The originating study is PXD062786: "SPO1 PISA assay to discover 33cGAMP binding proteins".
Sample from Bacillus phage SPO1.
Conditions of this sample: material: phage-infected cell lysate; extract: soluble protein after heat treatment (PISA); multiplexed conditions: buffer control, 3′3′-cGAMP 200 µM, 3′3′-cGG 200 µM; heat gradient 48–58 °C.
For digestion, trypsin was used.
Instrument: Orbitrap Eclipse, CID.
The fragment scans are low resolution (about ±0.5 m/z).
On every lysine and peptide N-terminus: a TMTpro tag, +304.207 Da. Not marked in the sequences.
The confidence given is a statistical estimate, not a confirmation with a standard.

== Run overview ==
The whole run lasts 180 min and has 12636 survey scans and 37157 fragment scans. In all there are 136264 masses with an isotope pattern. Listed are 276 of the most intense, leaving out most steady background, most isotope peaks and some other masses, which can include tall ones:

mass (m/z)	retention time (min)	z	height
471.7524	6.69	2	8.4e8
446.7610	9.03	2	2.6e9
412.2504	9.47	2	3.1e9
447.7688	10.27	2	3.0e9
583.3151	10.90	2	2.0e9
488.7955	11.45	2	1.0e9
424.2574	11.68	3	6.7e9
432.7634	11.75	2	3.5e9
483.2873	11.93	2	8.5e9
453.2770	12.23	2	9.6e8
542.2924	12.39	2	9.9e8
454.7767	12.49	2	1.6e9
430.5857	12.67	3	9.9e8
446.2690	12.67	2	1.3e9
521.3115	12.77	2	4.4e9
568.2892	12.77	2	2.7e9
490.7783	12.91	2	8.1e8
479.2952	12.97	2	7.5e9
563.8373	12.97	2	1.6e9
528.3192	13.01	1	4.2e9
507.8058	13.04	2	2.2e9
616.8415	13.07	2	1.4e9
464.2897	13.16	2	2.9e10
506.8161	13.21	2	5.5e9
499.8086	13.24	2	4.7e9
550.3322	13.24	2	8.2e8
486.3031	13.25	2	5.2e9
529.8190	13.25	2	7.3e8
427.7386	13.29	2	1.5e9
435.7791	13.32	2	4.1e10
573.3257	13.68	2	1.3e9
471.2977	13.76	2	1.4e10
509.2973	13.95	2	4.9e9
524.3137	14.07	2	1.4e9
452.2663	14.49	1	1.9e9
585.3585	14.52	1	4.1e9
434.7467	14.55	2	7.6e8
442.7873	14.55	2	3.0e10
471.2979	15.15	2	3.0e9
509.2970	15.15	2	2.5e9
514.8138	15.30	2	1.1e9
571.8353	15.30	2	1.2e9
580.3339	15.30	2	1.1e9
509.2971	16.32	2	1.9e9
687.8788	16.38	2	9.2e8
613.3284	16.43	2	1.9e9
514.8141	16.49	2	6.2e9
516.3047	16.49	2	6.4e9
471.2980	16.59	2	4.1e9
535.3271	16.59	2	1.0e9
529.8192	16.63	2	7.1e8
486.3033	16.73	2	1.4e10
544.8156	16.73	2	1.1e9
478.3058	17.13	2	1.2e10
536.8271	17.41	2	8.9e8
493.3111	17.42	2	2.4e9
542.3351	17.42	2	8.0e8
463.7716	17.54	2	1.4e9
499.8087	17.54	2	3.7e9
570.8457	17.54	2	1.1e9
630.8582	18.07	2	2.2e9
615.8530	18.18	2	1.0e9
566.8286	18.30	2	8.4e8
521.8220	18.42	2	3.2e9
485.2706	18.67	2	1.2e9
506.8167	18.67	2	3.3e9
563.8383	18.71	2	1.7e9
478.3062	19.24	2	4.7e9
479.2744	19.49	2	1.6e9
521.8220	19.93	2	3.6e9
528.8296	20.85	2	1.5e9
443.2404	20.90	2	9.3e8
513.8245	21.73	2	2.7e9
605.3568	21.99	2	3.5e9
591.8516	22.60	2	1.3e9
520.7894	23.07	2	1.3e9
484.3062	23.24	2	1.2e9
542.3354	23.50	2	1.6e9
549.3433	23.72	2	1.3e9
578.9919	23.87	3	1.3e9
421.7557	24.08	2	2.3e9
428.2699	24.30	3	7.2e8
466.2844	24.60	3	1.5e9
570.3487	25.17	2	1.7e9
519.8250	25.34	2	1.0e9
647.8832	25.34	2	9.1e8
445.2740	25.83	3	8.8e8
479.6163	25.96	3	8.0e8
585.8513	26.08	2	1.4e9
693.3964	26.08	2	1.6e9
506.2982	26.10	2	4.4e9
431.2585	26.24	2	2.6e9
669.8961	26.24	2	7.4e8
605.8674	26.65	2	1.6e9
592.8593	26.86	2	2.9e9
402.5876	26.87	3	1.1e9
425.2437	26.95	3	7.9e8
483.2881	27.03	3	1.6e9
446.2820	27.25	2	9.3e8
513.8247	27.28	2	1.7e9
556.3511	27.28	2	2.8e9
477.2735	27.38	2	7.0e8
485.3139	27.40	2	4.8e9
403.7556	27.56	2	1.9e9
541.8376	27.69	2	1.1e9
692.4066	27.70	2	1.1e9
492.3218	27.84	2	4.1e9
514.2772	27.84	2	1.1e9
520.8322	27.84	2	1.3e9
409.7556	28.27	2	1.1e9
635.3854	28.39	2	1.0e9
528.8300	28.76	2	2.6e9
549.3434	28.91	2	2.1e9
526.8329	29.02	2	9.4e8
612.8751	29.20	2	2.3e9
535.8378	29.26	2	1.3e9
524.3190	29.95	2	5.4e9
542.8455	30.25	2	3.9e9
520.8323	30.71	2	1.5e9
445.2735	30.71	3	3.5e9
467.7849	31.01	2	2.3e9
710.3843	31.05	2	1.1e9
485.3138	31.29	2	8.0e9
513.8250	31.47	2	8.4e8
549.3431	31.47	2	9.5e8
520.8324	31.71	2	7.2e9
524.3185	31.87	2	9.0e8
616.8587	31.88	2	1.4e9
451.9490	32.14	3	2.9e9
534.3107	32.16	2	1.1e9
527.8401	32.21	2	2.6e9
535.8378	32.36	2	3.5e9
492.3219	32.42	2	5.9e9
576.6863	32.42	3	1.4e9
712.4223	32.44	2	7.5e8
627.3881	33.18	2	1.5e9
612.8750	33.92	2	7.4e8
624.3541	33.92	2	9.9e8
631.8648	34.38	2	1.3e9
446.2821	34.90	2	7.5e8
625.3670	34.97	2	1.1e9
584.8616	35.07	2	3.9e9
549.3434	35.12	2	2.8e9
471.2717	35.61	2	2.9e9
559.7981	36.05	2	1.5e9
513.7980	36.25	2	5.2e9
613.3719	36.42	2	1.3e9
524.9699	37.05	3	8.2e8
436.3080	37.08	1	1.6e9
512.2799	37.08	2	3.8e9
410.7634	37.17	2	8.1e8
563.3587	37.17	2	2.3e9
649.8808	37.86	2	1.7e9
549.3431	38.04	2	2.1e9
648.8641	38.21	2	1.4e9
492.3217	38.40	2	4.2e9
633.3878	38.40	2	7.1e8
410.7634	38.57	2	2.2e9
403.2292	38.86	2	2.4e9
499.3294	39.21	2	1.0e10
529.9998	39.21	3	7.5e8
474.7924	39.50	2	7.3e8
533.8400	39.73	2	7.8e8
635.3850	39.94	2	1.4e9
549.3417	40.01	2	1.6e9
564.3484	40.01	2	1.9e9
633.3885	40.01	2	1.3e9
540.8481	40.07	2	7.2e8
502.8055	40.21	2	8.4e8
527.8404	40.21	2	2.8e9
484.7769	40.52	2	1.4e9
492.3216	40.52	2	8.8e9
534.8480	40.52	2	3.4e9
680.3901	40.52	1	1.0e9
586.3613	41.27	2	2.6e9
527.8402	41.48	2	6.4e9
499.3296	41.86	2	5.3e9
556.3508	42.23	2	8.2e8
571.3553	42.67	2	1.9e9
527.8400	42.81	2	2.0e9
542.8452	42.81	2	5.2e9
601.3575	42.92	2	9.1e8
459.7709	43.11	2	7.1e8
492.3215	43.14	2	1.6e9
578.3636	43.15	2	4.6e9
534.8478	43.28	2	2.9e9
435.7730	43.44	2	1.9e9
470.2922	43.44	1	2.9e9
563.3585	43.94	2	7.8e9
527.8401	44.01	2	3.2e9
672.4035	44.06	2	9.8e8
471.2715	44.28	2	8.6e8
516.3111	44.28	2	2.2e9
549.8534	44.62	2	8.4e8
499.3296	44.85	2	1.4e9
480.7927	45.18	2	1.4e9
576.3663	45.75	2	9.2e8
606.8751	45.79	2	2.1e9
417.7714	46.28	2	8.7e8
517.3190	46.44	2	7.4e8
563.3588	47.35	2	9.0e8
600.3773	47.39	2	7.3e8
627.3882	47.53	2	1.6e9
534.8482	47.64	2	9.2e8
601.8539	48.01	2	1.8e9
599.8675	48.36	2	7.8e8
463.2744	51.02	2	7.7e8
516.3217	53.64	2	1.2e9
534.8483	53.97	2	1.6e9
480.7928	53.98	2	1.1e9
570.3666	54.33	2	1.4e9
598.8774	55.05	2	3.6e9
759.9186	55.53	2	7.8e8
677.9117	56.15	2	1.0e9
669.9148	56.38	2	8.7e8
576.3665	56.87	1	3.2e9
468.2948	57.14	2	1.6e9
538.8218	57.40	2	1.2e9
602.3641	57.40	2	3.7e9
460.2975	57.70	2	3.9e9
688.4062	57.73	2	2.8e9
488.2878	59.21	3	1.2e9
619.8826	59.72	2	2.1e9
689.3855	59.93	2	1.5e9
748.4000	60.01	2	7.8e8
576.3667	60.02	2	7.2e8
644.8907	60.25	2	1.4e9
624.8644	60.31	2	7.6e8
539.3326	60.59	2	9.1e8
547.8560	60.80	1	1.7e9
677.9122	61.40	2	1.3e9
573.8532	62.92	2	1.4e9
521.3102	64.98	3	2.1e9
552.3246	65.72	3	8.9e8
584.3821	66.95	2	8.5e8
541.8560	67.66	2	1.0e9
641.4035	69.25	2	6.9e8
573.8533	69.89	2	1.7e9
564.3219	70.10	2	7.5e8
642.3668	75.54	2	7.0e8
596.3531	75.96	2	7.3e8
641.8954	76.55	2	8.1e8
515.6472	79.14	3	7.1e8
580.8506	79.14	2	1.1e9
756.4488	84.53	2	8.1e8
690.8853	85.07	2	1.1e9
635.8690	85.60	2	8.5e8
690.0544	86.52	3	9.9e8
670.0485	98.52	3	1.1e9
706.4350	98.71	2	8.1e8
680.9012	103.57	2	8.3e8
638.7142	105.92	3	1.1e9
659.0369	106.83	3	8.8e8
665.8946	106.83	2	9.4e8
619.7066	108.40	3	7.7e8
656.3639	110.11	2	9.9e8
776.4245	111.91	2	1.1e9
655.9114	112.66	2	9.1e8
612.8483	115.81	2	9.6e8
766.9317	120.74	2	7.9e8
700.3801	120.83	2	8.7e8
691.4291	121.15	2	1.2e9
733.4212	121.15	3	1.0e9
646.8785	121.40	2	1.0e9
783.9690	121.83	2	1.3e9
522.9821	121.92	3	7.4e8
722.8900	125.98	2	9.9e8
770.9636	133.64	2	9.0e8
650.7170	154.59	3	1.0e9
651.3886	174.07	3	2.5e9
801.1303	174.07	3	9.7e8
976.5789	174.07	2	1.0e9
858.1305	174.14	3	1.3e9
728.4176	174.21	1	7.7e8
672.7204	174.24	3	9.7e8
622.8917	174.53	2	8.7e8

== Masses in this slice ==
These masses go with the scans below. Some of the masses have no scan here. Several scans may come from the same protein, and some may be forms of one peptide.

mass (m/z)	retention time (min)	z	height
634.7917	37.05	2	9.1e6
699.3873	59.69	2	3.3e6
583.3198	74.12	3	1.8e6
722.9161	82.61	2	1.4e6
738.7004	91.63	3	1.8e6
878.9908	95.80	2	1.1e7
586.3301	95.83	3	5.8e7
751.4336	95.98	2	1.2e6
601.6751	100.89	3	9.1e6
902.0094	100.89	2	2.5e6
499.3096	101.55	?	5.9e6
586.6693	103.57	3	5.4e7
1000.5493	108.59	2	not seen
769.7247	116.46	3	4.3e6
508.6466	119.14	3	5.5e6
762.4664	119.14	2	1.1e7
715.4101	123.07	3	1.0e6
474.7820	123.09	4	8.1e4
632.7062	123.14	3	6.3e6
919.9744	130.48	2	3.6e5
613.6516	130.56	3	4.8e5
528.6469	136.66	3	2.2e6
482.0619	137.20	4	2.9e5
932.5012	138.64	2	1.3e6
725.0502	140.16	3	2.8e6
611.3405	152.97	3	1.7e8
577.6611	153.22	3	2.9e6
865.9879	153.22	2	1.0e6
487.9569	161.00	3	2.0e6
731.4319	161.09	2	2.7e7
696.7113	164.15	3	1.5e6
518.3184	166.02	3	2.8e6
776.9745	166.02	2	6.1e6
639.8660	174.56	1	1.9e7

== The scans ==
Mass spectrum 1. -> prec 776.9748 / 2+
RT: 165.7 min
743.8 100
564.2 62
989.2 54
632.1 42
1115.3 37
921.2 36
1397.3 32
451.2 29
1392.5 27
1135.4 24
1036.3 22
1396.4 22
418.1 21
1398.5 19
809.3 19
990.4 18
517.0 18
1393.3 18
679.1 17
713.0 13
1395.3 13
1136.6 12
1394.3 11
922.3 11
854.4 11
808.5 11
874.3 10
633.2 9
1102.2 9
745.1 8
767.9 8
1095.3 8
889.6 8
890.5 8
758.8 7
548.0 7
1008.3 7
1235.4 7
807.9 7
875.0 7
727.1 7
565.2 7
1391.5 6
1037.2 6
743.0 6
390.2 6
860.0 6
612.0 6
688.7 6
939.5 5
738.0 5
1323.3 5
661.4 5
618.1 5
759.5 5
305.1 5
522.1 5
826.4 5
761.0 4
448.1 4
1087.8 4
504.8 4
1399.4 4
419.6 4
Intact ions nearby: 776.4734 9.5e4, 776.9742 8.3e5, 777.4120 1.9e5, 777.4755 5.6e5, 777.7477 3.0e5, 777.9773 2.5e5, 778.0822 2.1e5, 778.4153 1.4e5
Top hit: LVDLEDLK
Match confidence: confident, 99%
Fragment assignments:
ion	m/z
a1	390.2
b1	418.1
y1	451.2
b2	517.0
y2	564.2
y2 iso1	565.2
b3	632.1
b3 iso1	633.2
y3	679.1
b4-H2O	727.1
precursor-H2O^2+	767.9
y4	808.5
b5	874.3
y5	921.2
y5 iso1	922.3
b6	989.2
b6 iso1	990.4
y6	1036.3
y6 iso1	1037.2
b7	1102.2
y7	1135.4

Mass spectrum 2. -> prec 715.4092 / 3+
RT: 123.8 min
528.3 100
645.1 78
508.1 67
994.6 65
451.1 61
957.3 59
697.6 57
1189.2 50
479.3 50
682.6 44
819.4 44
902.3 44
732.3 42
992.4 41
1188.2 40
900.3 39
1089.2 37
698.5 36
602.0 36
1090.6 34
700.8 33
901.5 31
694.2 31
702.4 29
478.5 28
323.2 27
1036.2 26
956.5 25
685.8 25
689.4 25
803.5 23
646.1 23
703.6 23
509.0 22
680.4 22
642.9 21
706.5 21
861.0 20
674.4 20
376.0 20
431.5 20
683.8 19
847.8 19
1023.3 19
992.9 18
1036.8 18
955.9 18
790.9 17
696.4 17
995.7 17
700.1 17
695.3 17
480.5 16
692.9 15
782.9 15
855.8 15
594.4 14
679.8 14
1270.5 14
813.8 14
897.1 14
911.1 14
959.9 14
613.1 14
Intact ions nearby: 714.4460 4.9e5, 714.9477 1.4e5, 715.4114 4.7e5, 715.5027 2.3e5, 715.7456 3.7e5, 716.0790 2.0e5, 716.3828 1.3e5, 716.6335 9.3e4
Top hit: AALGDEVEVPTLHGK
Match confidence: confident, 98%
Fragment assignments:
ion	m/z
y3^2+	323.2
b1	376.0
y1	451.1
y6^2+	478.5
y2	508.1
y2 iso1	509.0
y7^2+	528.3
y3	645.1
y3 iso1	646.1
b11^2+	694.2
b5	732.3
b13^2+	819.4
b14^2+	847.8
b6	861.0
y6	956.5
b8	1089.2

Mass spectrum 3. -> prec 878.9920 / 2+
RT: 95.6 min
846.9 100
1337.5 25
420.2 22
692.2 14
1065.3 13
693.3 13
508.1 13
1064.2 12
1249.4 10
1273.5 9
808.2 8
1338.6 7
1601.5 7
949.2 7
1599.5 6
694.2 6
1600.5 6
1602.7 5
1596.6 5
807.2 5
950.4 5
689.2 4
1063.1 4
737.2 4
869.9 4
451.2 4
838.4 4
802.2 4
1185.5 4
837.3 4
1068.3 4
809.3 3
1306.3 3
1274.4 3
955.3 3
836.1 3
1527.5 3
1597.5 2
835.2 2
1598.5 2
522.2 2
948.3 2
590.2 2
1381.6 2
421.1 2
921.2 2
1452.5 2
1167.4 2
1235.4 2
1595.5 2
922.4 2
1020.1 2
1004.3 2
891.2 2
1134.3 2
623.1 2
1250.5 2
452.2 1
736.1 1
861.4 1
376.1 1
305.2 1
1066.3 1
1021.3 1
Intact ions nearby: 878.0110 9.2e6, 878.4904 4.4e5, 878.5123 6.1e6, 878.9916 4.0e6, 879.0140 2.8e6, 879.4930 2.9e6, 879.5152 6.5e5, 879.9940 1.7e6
Top hit: N(+0.98)GLVIM(+15.99)ANDGK
Match confidence: confident, 99%
Fragment assignments:
ion	m/z
b1	420.2
b1 iso1	421.1
y1	451.2
y1 iso1	452.2
y2	508.1
b3	590.2
b4	689.2
y4	737.2
b5	802.2
y5	808.2
y5 iso1	809.3
precursor-H2O^2+	869.9
b6	949.2
b6 iso1	950.4
y6	955.3
y7	1068.3
b9	1249.4
b9 iso1	1250.5
b10	1306.3
y10	1337.5
y10 iso1	1338.6

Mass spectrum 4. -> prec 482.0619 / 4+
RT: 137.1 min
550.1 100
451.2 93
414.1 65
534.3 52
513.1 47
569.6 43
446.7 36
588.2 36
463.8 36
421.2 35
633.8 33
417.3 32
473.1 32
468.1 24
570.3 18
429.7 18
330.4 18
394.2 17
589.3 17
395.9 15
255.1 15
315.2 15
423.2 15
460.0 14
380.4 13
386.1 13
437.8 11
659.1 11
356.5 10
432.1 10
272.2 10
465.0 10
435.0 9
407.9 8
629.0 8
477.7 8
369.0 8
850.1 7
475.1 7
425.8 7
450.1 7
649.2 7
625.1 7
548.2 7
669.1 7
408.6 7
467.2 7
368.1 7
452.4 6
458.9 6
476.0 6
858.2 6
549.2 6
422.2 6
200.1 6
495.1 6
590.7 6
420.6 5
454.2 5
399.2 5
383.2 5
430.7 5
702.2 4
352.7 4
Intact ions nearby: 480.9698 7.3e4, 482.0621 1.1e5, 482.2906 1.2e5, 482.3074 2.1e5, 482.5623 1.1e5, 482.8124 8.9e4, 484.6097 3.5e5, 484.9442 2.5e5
Top hit: LGIAQAILHRPK
Match confidence: confident, 99%
Fragment assignments:
ion	m/z
b4^2+	330.4
y7^3+	380.4
y4^2+ or b6-H2O^2+	421.2
y8^3+	423.2
b6^2+	429.7
y9^3+	446.7
y1	451.2
y6^2+	534.3
y7^2+	569.6
b3	588.2
b3 iso1	589.3
y8^2+	633.8

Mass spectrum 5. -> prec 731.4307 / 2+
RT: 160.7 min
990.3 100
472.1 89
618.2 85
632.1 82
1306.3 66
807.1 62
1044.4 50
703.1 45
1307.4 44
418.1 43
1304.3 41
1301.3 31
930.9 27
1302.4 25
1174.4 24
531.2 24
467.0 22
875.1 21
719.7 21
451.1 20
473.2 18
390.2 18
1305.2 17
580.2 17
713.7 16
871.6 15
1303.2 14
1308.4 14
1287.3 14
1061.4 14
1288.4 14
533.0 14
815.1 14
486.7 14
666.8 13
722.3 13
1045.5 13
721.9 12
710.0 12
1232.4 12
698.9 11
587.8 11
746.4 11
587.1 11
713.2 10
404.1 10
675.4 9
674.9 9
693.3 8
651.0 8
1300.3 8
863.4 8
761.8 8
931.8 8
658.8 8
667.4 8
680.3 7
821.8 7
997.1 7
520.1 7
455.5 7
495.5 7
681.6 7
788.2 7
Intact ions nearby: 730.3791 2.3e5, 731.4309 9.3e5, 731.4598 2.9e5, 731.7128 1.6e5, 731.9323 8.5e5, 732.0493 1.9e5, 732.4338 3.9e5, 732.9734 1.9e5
Top hit: LLSGAEDALLR
Match confidence: confident, 99%
Fragment assignments:
ion	m/z
a1	390.2
b1	418.1
y4	472.1
y4 iso1	473.2
b2	531.2
y5	587.1
b3	618.2
precursor-H2O^2+	722.3
b5	746.4
b7	990.3
y10	1044.4
y10 iso1	1045.5
b8	1061.4
b9	1174.4

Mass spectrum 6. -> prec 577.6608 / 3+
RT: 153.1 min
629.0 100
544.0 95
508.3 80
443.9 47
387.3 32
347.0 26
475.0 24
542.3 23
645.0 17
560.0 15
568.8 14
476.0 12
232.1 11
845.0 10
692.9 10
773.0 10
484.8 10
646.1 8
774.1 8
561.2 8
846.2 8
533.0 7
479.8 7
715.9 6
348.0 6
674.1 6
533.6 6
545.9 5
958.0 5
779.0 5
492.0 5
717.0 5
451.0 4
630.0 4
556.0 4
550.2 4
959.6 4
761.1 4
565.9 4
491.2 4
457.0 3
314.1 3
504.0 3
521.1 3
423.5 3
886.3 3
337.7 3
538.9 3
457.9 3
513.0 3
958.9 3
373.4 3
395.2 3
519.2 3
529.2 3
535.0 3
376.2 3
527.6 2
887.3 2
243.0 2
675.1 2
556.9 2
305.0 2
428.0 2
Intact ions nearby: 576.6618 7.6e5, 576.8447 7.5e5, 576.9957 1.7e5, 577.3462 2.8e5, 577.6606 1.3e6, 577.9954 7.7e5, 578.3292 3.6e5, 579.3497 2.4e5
Top hit: LQQVIEAAVQN(+0.98)GR
Match confidence: fairly confident, 90%
Fragment assignments:
ion	m/z
y2	232.1
y3	347.0
b4^2+	387.3
y4	475.0
b6^2+	508.3
b7^2+	544.0
y5-H2O	556.0
b9^2+	629.0
y6	645.0
b3	674.1
b3 iso1	675.1
b10^2+	692.9
y7	715.9
b4	773.0
y8	845.0
b5	886.3

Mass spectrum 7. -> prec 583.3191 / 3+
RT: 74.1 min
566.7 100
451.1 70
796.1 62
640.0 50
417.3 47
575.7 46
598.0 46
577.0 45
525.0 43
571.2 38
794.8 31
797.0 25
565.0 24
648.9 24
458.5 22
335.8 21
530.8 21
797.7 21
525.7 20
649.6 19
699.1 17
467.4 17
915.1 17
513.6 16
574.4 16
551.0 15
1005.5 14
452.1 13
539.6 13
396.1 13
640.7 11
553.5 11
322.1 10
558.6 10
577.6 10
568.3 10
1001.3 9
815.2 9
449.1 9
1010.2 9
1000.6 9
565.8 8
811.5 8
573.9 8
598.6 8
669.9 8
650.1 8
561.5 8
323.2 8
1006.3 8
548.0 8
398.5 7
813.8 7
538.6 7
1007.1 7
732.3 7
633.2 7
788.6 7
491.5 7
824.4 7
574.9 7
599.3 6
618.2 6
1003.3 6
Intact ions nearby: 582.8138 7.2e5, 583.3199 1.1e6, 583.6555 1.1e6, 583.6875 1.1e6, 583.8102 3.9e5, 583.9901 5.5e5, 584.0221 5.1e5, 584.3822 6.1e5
Top hit: HEVYTDTFK
Match confidence: fairly confident, 95%
Fragment assignments:
ion	m/z
y4-H2O^2+	398.5
b4^2+	417.3
y1	451.1
y1 iso1	452.1
b5-H2O^2+ or y5^2+	458.5
b5^2+	467.4
b6^2+	525.0
y6^2+	539.6
b7-H2O^2+	566.7
b2	571.2
b7^2+	575.7
precursor-H2O^3+	577.0
y2	598.0
b8-H2O^2+	640.0
b8^2+	648.9
b3	669.9
y3	699.1
b4-H2O	815.2
y5	915.1

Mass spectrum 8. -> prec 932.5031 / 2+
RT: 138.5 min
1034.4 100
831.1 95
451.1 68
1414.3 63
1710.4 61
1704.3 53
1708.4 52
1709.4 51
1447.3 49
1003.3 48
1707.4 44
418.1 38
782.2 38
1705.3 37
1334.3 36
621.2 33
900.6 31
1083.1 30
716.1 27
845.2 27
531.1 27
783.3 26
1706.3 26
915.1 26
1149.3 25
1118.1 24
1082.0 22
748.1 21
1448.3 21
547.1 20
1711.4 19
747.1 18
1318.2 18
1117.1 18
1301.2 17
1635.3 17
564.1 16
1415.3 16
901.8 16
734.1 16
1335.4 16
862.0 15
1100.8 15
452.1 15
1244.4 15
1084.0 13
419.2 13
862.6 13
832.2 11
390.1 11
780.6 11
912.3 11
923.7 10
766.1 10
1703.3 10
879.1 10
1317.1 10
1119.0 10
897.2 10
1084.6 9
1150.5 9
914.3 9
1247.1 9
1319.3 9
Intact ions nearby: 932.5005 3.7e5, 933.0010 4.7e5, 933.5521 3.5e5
Top hit: LEAEGYDW(+31.99)IK
Match confidence: tentative, 40%
Fragment assignments:
ion	m/z
a1	390.1
b1	418.1
b1 iso1	419.2
y1	451.1
y1 iso1	452.1
b2	547.1
y2	564.1
b4	747.1
y3	782.2
y4	897.2

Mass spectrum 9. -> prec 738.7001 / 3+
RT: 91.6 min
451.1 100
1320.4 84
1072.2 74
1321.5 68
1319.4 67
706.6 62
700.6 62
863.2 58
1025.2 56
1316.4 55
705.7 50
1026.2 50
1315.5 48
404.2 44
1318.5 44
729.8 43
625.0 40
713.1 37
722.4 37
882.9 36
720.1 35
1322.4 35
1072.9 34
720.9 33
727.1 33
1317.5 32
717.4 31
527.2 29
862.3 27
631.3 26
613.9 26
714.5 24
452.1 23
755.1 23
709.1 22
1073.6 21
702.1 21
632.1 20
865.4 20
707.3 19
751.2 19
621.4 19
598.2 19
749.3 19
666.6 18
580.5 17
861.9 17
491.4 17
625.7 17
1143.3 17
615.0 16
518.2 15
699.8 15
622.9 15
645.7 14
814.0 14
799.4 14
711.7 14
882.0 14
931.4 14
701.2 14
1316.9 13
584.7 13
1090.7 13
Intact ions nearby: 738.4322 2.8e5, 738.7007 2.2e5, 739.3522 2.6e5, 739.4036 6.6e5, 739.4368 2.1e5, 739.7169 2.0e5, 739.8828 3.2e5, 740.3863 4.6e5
Top hit: NVISM(+15.99)YDQETDM(+15.99)K
Match confidence: confident, 99%
Fragment assignments:
ion	m/z
y1	451.1
y1 iso1	452.1
b2	518.2
y2	598.2
b3	631.3
b9^2+	701.2
y9^2+	749.3
b5	865.4
b12^2+	882.9

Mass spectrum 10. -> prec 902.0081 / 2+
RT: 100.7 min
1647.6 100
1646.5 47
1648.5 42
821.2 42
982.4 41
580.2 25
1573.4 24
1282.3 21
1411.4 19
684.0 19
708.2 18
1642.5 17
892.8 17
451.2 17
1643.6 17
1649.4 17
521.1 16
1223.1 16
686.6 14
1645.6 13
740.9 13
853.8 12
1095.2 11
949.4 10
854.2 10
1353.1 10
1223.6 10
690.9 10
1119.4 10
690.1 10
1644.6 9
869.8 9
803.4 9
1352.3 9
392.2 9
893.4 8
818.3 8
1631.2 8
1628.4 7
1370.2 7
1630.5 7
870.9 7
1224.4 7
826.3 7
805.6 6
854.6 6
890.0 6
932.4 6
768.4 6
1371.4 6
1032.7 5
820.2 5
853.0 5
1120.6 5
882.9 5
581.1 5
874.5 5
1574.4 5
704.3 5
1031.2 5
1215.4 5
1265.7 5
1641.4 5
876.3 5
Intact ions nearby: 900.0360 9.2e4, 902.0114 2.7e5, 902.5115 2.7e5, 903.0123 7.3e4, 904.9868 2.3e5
Top hit: SEYGLQLQEK
Match confidence: confident, 99%
Fragment assignments:
ion	m/z
b1	392.2
y1	451.2
b2	521.1
y2	580.2
y2 iso1	581.1
b3	684.0
y3-H2O	690.1
y3	708.2
b4	740.9
y4	821.2
a5	826.3
b5	854.2
precursor-H2O^2+	892.8
y5-NH3	932.4
y5	949.4
b6	982.4
b7	1095.2
y7	1119.4
y7 iso1	1120.6
b8	1223.6
y8	1282.3
b9	1352.3
y9	1411.4

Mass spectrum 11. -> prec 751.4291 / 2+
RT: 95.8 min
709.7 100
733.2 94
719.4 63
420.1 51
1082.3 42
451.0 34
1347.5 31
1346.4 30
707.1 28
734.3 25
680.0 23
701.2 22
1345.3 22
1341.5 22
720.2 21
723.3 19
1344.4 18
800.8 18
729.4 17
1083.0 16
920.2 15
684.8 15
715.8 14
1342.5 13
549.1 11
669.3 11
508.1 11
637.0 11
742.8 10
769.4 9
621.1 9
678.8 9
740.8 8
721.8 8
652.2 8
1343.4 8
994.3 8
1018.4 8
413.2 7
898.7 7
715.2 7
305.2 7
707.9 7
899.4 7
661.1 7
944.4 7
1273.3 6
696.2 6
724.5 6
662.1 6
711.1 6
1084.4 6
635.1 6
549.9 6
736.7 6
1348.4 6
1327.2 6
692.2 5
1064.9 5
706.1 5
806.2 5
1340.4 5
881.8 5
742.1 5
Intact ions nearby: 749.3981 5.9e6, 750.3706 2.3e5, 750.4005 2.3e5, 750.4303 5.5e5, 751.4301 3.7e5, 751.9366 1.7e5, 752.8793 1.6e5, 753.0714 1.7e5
Top hit: N(+0.98)EFGQLGK
Match confidence: fairly confident, 95%
Fragment assignments:
ion	m/z
b1	420.1
y1	451.0
y2	508.1
b2	549.1
y3	621.1
b3	696.2
y5	806.2
b6	994.3
y7	1082.3

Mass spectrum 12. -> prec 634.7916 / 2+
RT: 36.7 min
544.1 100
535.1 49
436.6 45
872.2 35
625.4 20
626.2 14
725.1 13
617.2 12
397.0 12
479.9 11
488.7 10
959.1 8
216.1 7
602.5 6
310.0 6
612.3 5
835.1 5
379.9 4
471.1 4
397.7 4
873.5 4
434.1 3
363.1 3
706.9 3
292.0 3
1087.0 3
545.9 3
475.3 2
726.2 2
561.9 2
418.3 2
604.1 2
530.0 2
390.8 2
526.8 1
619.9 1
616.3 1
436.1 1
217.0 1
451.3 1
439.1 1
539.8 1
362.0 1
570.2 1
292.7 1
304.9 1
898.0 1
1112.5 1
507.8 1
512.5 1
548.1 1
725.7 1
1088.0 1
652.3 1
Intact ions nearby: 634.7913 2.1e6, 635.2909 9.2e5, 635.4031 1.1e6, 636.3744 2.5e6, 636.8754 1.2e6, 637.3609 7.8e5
Top hit: EQYM(+15.99)SQY
Match confidence: confident, 99%
Fragment assignments:
ion	m/z
y2-H2O	292.0
y2	310.0
y3-NH3	379.9
y3	397.0
b1	434.1
y4	544.1
precursor-H2O^2+	625.4
b3	725.1
y6	835.1
b4	872.2

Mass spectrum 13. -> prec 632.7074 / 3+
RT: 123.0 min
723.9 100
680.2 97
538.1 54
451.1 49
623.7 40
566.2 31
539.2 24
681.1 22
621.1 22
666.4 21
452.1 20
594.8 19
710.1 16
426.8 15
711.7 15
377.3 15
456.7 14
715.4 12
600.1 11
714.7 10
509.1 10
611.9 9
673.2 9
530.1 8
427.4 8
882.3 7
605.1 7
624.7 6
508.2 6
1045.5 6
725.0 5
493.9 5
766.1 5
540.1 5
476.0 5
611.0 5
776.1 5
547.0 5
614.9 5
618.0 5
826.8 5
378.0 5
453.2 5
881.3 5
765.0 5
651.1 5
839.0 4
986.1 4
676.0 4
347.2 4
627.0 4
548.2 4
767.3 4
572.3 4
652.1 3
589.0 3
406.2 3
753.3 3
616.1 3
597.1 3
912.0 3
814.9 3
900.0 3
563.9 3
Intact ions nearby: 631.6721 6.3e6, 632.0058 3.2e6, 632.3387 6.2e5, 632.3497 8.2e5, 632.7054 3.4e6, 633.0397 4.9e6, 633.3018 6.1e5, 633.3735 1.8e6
Top hit: HVLVVYDDLSK
Match confidence: fairly confident, 95%
Fragment assignments:
ion	m/z
b4^2+	377.3
b5^2+	426.8
y1	451.1
y1 iso1	452.1
y2	538.1
y2 iso1	539.2
b7^2+	566.2
y7^2+	572.3
b8^2+	623.7
b9^2+	680.2
b10-H2O^2+	714.7
b10^2+	723.9

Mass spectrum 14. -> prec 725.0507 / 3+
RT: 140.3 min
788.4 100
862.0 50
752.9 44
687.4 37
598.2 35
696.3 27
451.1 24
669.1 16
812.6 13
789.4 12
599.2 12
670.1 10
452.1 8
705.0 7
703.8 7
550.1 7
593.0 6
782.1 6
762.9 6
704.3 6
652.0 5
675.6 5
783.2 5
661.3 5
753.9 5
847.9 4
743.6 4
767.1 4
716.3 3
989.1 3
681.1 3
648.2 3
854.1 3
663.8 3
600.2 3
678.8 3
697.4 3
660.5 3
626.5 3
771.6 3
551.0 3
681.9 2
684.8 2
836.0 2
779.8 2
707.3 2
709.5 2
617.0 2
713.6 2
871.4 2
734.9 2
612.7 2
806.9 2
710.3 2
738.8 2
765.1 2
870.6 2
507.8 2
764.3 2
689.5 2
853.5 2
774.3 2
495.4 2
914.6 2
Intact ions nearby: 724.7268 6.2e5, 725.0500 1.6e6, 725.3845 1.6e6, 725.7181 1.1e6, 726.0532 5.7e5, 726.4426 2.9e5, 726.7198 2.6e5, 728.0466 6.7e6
Top hit: HSSDEEPFSALAFK
Match confidence: confident, 99%
Fragment assignments:
ion	m/z
y1	451.1
y1 iso1	452.1
y2	598.2
y2 iso1	599.2
y3	669.1
b10^2+	696.3
b11^2+	752.9
b12^2+	788.4
b13^2+	862.0

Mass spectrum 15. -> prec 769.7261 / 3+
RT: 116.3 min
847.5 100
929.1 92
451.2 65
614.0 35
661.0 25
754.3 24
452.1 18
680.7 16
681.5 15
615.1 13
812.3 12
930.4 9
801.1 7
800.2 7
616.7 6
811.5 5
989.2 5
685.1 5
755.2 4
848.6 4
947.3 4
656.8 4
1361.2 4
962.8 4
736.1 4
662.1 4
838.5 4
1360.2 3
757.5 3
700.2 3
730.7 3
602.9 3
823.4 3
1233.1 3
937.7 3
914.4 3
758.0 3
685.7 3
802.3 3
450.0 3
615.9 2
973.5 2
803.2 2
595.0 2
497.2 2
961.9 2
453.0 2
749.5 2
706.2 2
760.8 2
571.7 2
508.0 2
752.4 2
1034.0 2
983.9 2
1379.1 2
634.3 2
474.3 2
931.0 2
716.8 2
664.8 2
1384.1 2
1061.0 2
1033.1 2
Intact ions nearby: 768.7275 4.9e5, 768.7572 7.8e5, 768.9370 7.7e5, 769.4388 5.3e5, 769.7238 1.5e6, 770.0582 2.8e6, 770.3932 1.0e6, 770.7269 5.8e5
Top hit: DQLPTEDEQFDAYK
Match confidence: confident, 99%
Fragment assignments:
ion	m/z
y1	451.2
y1 iso1	452.1
y2	614.0
y2 iso1	615.1
b8^2+	616.7
b3	661.0
b3 iso1	662.1
b9^2+	680.7
y3	685.1
b10^2+	754.3
y4	800.2
b11^2+	812.3
b12^2+	847.5
b13^2+	929.1
y5-NH3	930.4
y5	947.3

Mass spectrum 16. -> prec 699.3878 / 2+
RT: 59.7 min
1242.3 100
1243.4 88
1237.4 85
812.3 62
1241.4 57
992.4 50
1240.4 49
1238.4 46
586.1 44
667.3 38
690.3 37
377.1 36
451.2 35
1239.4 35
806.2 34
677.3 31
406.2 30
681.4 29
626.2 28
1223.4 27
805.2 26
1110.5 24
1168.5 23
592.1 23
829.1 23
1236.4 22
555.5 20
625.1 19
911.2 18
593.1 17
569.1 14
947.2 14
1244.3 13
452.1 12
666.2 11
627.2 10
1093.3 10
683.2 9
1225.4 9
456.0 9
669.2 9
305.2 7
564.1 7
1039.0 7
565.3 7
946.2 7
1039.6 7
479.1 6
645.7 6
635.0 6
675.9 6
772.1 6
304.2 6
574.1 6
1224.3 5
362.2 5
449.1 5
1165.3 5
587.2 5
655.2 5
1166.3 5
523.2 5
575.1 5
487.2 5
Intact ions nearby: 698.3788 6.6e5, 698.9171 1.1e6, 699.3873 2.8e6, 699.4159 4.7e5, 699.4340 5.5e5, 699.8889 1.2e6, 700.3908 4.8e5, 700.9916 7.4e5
Top hit: TYGGEVQAIR
Match confidence: confident, 99%
Fragment assignments:
ion	m/z
b1	406.2
y4	487.2
b2	569.1
y5	586.1
y5 iso1	587.2
b3	626.2
b3 iso1	627.2
a4	655.2
b4	683.2
precursor-H2O^2+	690.3
y7	772.1
b5	812.3
y8	829.1
b6	911.2
y9	992.4
b7	1039.6
b8	1110.5
b9	1223.4
b9 iso1	1224.3

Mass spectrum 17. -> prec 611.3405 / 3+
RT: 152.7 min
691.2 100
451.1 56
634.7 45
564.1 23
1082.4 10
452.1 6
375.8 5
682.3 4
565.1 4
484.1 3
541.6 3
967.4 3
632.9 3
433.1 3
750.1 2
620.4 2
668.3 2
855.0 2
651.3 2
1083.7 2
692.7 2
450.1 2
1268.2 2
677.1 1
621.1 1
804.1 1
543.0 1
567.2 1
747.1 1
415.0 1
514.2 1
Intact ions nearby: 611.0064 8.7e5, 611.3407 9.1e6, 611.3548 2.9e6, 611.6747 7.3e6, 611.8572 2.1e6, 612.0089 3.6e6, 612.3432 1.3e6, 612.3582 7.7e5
Top hit: LEAEGYDWIK
Match confidence: confident, 99%
Fragment assignments:
ion	m/z
y3^2+	375.8
y1	451.1
y1 iso1	452.1
b6^2+	484.1
b7^2+	541.6
y2	564.1
y2 iso1	565.1
b8^2+	634.7
b9-H2O^2+	682.3
b9^2+	691.2
y3	750.1
b6	967.4
b7	1082.4

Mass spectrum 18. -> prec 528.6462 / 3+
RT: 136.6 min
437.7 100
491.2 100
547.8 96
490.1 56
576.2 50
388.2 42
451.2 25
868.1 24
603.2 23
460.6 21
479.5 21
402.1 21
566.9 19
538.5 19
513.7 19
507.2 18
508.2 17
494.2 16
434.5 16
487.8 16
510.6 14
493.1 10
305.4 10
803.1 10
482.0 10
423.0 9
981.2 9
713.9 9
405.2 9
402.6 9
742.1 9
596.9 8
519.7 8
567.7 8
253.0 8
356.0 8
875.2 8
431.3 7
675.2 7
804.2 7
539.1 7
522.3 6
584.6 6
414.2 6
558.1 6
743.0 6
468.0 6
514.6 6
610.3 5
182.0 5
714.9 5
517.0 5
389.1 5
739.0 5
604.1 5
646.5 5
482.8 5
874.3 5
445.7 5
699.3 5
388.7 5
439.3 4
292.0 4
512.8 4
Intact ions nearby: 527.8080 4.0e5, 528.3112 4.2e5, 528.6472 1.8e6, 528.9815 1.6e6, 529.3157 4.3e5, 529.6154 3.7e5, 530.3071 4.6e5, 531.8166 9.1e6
Top hit: EYLYFLK
Match confidence: tentative, 45%
Fragment assignments:
ion	m/z
y4^2+ or b4^2+	437.7
y1	451.2
y5^2+	494.2
y6^2+	576.2

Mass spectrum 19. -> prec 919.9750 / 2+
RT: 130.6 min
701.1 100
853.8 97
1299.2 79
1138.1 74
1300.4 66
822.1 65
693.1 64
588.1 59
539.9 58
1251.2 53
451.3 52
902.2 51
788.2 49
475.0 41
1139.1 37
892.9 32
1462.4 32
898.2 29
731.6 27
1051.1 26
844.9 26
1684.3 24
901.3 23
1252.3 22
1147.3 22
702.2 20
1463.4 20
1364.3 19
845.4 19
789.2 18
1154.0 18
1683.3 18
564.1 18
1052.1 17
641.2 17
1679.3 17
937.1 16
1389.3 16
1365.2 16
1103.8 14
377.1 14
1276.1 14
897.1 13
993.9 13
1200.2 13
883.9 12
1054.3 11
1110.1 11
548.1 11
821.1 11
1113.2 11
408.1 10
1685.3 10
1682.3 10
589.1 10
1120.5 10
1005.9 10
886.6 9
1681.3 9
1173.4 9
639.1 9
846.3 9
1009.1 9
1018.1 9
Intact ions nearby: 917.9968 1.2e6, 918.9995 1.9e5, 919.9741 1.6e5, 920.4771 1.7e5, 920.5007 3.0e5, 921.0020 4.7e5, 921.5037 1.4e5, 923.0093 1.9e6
Top hit: GIILSGGPNSVYDEN
Match confidence: confident, 99%
Fragment assignments:
ion	m/z
b2	475.0
y4	539.9
b3	588.1
b3 iso1	589.1
b4	701.1
b4 iso1	702.2
b5	788.2
b5 iso1	789.2
b6	845.4
b6 iso1	846.3
b7	902.2
y8	937.1
y10	1051.1
y10 iso1	1052.1
y11	1138.1
y11 iso1	1139.1
y12	1251.2
y12 iso1	1252.3
y13	1364.3
y13 iso1	1365.2
b12	1462.4
b12 iso1	1463.4

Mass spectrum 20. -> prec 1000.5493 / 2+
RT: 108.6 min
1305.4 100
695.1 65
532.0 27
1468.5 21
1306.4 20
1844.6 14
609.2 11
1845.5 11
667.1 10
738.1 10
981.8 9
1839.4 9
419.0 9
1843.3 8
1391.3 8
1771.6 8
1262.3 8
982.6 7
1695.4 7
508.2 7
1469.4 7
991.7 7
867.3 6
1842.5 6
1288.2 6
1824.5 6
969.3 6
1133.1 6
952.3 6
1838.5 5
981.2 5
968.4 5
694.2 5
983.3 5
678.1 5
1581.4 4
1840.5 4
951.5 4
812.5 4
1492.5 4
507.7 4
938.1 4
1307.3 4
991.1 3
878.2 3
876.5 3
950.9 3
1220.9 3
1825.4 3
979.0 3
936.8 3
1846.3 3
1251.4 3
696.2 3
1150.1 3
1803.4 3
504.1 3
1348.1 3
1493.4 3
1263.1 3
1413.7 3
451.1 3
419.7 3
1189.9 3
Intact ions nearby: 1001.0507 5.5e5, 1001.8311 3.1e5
Top hit: NLYPNLNEETGK
Match confidence: confident, 99%
Fragment assignments:
ion	m/z
b1	419.0
y1	451.1
a2	504.1
y2	508.2
b2	532.0
y3	609.2
a3	667.1
b3-NH3	678.1
b3	695.1
b3 iso1	696.2
y4	738.1
y5	867.3
a5	878.2
y6	981.2
b8	1262.3
y9	1305.4
y9 iso1	1306.4
b9	1391.3
y10	1468.5
y10 iso1	1469.4
b10	1492.5
b10 iso1	1493.4
y11	1581.4

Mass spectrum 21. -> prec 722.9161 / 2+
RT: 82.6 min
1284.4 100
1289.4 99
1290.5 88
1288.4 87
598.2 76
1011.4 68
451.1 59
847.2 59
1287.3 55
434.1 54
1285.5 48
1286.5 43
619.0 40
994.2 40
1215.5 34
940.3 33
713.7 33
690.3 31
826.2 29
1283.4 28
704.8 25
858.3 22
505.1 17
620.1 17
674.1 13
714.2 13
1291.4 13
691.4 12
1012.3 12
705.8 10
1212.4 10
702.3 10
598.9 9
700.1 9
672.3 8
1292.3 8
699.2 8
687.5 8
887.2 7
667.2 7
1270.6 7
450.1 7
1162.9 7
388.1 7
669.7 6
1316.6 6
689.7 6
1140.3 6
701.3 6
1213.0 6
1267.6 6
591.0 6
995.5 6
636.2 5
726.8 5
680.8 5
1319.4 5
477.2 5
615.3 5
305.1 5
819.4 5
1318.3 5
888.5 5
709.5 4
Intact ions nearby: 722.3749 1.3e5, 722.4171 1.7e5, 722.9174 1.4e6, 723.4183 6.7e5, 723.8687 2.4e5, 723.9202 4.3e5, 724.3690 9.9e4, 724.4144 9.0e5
Top hit: EANVEFK
Match confidence: fairly confident, 90%
Fragment assignments:
ion	m/z
b1	434.1
y1	451.1
a2	477.2
b2	505.1
a3	591.0
y2	598.2
b3	619.0
b3 iso1	620.1
b4-H2O	700.1
precursor-H2O^2+	713.7
y4	826.2
b5	847.2
y5	940.3
b6	994.2
y6	1011.4
y6 iso1	1012.3

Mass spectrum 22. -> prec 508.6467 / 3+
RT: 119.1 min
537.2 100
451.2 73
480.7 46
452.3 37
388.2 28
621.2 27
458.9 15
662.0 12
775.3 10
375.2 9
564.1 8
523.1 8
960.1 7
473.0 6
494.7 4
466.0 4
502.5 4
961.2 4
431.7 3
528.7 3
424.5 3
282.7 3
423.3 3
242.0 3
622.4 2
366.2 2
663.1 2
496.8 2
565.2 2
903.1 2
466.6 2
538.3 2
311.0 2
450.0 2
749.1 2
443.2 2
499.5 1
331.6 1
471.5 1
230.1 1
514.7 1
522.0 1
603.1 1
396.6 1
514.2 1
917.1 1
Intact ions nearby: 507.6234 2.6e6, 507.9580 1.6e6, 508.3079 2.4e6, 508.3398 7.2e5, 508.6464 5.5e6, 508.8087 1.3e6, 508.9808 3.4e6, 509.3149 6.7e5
Top hit: DIELQGIK
Match confidence: confident, 99%
Fragment assignments:
ion	m/z
y2^2+	282.7
y4^2+	375.2
b4^2+	388.2
y5^2+	431.7
y1	451.2
b6^2+	480.7
precursor-H2O^3+	502.5
b7^2+	537.2
y2	564.1
y2 iso1	565.2
y3	621.2
b3	662.0
b3 iso1	663.1
b4	775.3
b5	903.1
b6	960.1
b6 iso1	961.2

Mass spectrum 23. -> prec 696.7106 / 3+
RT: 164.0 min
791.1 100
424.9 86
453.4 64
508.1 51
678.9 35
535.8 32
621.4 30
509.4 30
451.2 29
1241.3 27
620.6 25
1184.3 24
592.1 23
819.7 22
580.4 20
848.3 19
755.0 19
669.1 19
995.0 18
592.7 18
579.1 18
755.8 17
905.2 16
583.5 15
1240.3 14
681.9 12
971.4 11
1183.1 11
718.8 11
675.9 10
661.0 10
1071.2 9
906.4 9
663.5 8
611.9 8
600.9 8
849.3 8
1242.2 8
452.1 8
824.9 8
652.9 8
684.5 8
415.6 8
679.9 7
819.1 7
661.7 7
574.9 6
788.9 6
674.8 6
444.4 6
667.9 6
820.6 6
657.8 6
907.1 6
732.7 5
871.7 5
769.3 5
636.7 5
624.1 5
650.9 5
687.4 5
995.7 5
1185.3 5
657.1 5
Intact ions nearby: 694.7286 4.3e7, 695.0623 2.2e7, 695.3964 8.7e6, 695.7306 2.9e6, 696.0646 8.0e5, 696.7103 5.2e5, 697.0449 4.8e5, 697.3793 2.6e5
Top hit: EGEVFGFLGPN(+0.98)GAGK
Match confidence: fairly confident, 85%
Fragment assignments:
ion	m/z
y6^2+	424.9
y1	451.2
y1 iso1	452.1
y7^2+	453.4
y2	508.1
y8^2+	509.4
b7^2+	535.8
y3	579.1
y9^2+ or b8-H2O^2+	583.5
a3 or b8^2+	592.1
y10^2+ or b9-H2O^2+	611.9
b9^2+	620.6
b10^2+	669.1
b13^2+	791.1
y6	848.3
y6 iso1	849.3
y7 or b6-H2O	905.2
b9	1240.3

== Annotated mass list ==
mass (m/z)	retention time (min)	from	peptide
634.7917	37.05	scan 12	EQYM(+15.99)SQY
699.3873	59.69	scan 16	TYGGEVQAIR
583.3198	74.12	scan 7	HEVYTDTFK
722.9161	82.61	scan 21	EANVEFK
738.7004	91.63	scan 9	NVISM(+15.99)YDQETDM(+15.99)K
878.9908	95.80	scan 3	N(+0.98)GLVIM(+15.99)ANDGK
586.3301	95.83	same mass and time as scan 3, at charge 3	N(+0.98)GLVIM(+15.99)ANDGK
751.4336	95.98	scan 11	N(+0.98)EFGQLGK
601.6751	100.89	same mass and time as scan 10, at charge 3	SEYGLQLQEK
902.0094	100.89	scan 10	SEYGLQLQEK
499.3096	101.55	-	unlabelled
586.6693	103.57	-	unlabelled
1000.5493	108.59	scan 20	NLYPNLNEETGK
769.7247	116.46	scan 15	DQLPTEDEQFDAYK
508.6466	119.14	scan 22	DIELQGIK
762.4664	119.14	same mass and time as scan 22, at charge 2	DIELQGIK
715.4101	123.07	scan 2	AALGDEVEVPTLHGK
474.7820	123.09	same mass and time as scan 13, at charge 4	HVLVVYDDLSK
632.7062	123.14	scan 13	HVLVVYDDLSK
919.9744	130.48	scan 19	GIILSGGPNSVYDEN
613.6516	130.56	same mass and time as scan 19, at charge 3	GIILSGGPNSVYDEN
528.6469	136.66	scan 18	EYLYFLK (only a guess)
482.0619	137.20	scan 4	LGIAQAILHRPK
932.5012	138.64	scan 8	LEAEGYDW(+31.99)IK (only a guess)
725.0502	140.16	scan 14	HSSDEEPFSALAFK
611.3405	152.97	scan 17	LEAEGYDWIK
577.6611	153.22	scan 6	LQQVIEAAVQN(+0.98)GR
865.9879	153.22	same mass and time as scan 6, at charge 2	LQQVIEAAVQN(+0.98)GR
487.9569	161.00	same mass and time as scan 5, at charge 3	LLSGAEDALLR
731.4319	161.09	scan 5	LLSGAEDALLR
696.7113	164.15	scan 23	EGEVFGFLGPN(+0.98)GAGK
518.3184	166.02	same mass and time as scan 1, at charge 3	LVDLEDLK
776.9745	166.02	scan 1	LVDLEDLK
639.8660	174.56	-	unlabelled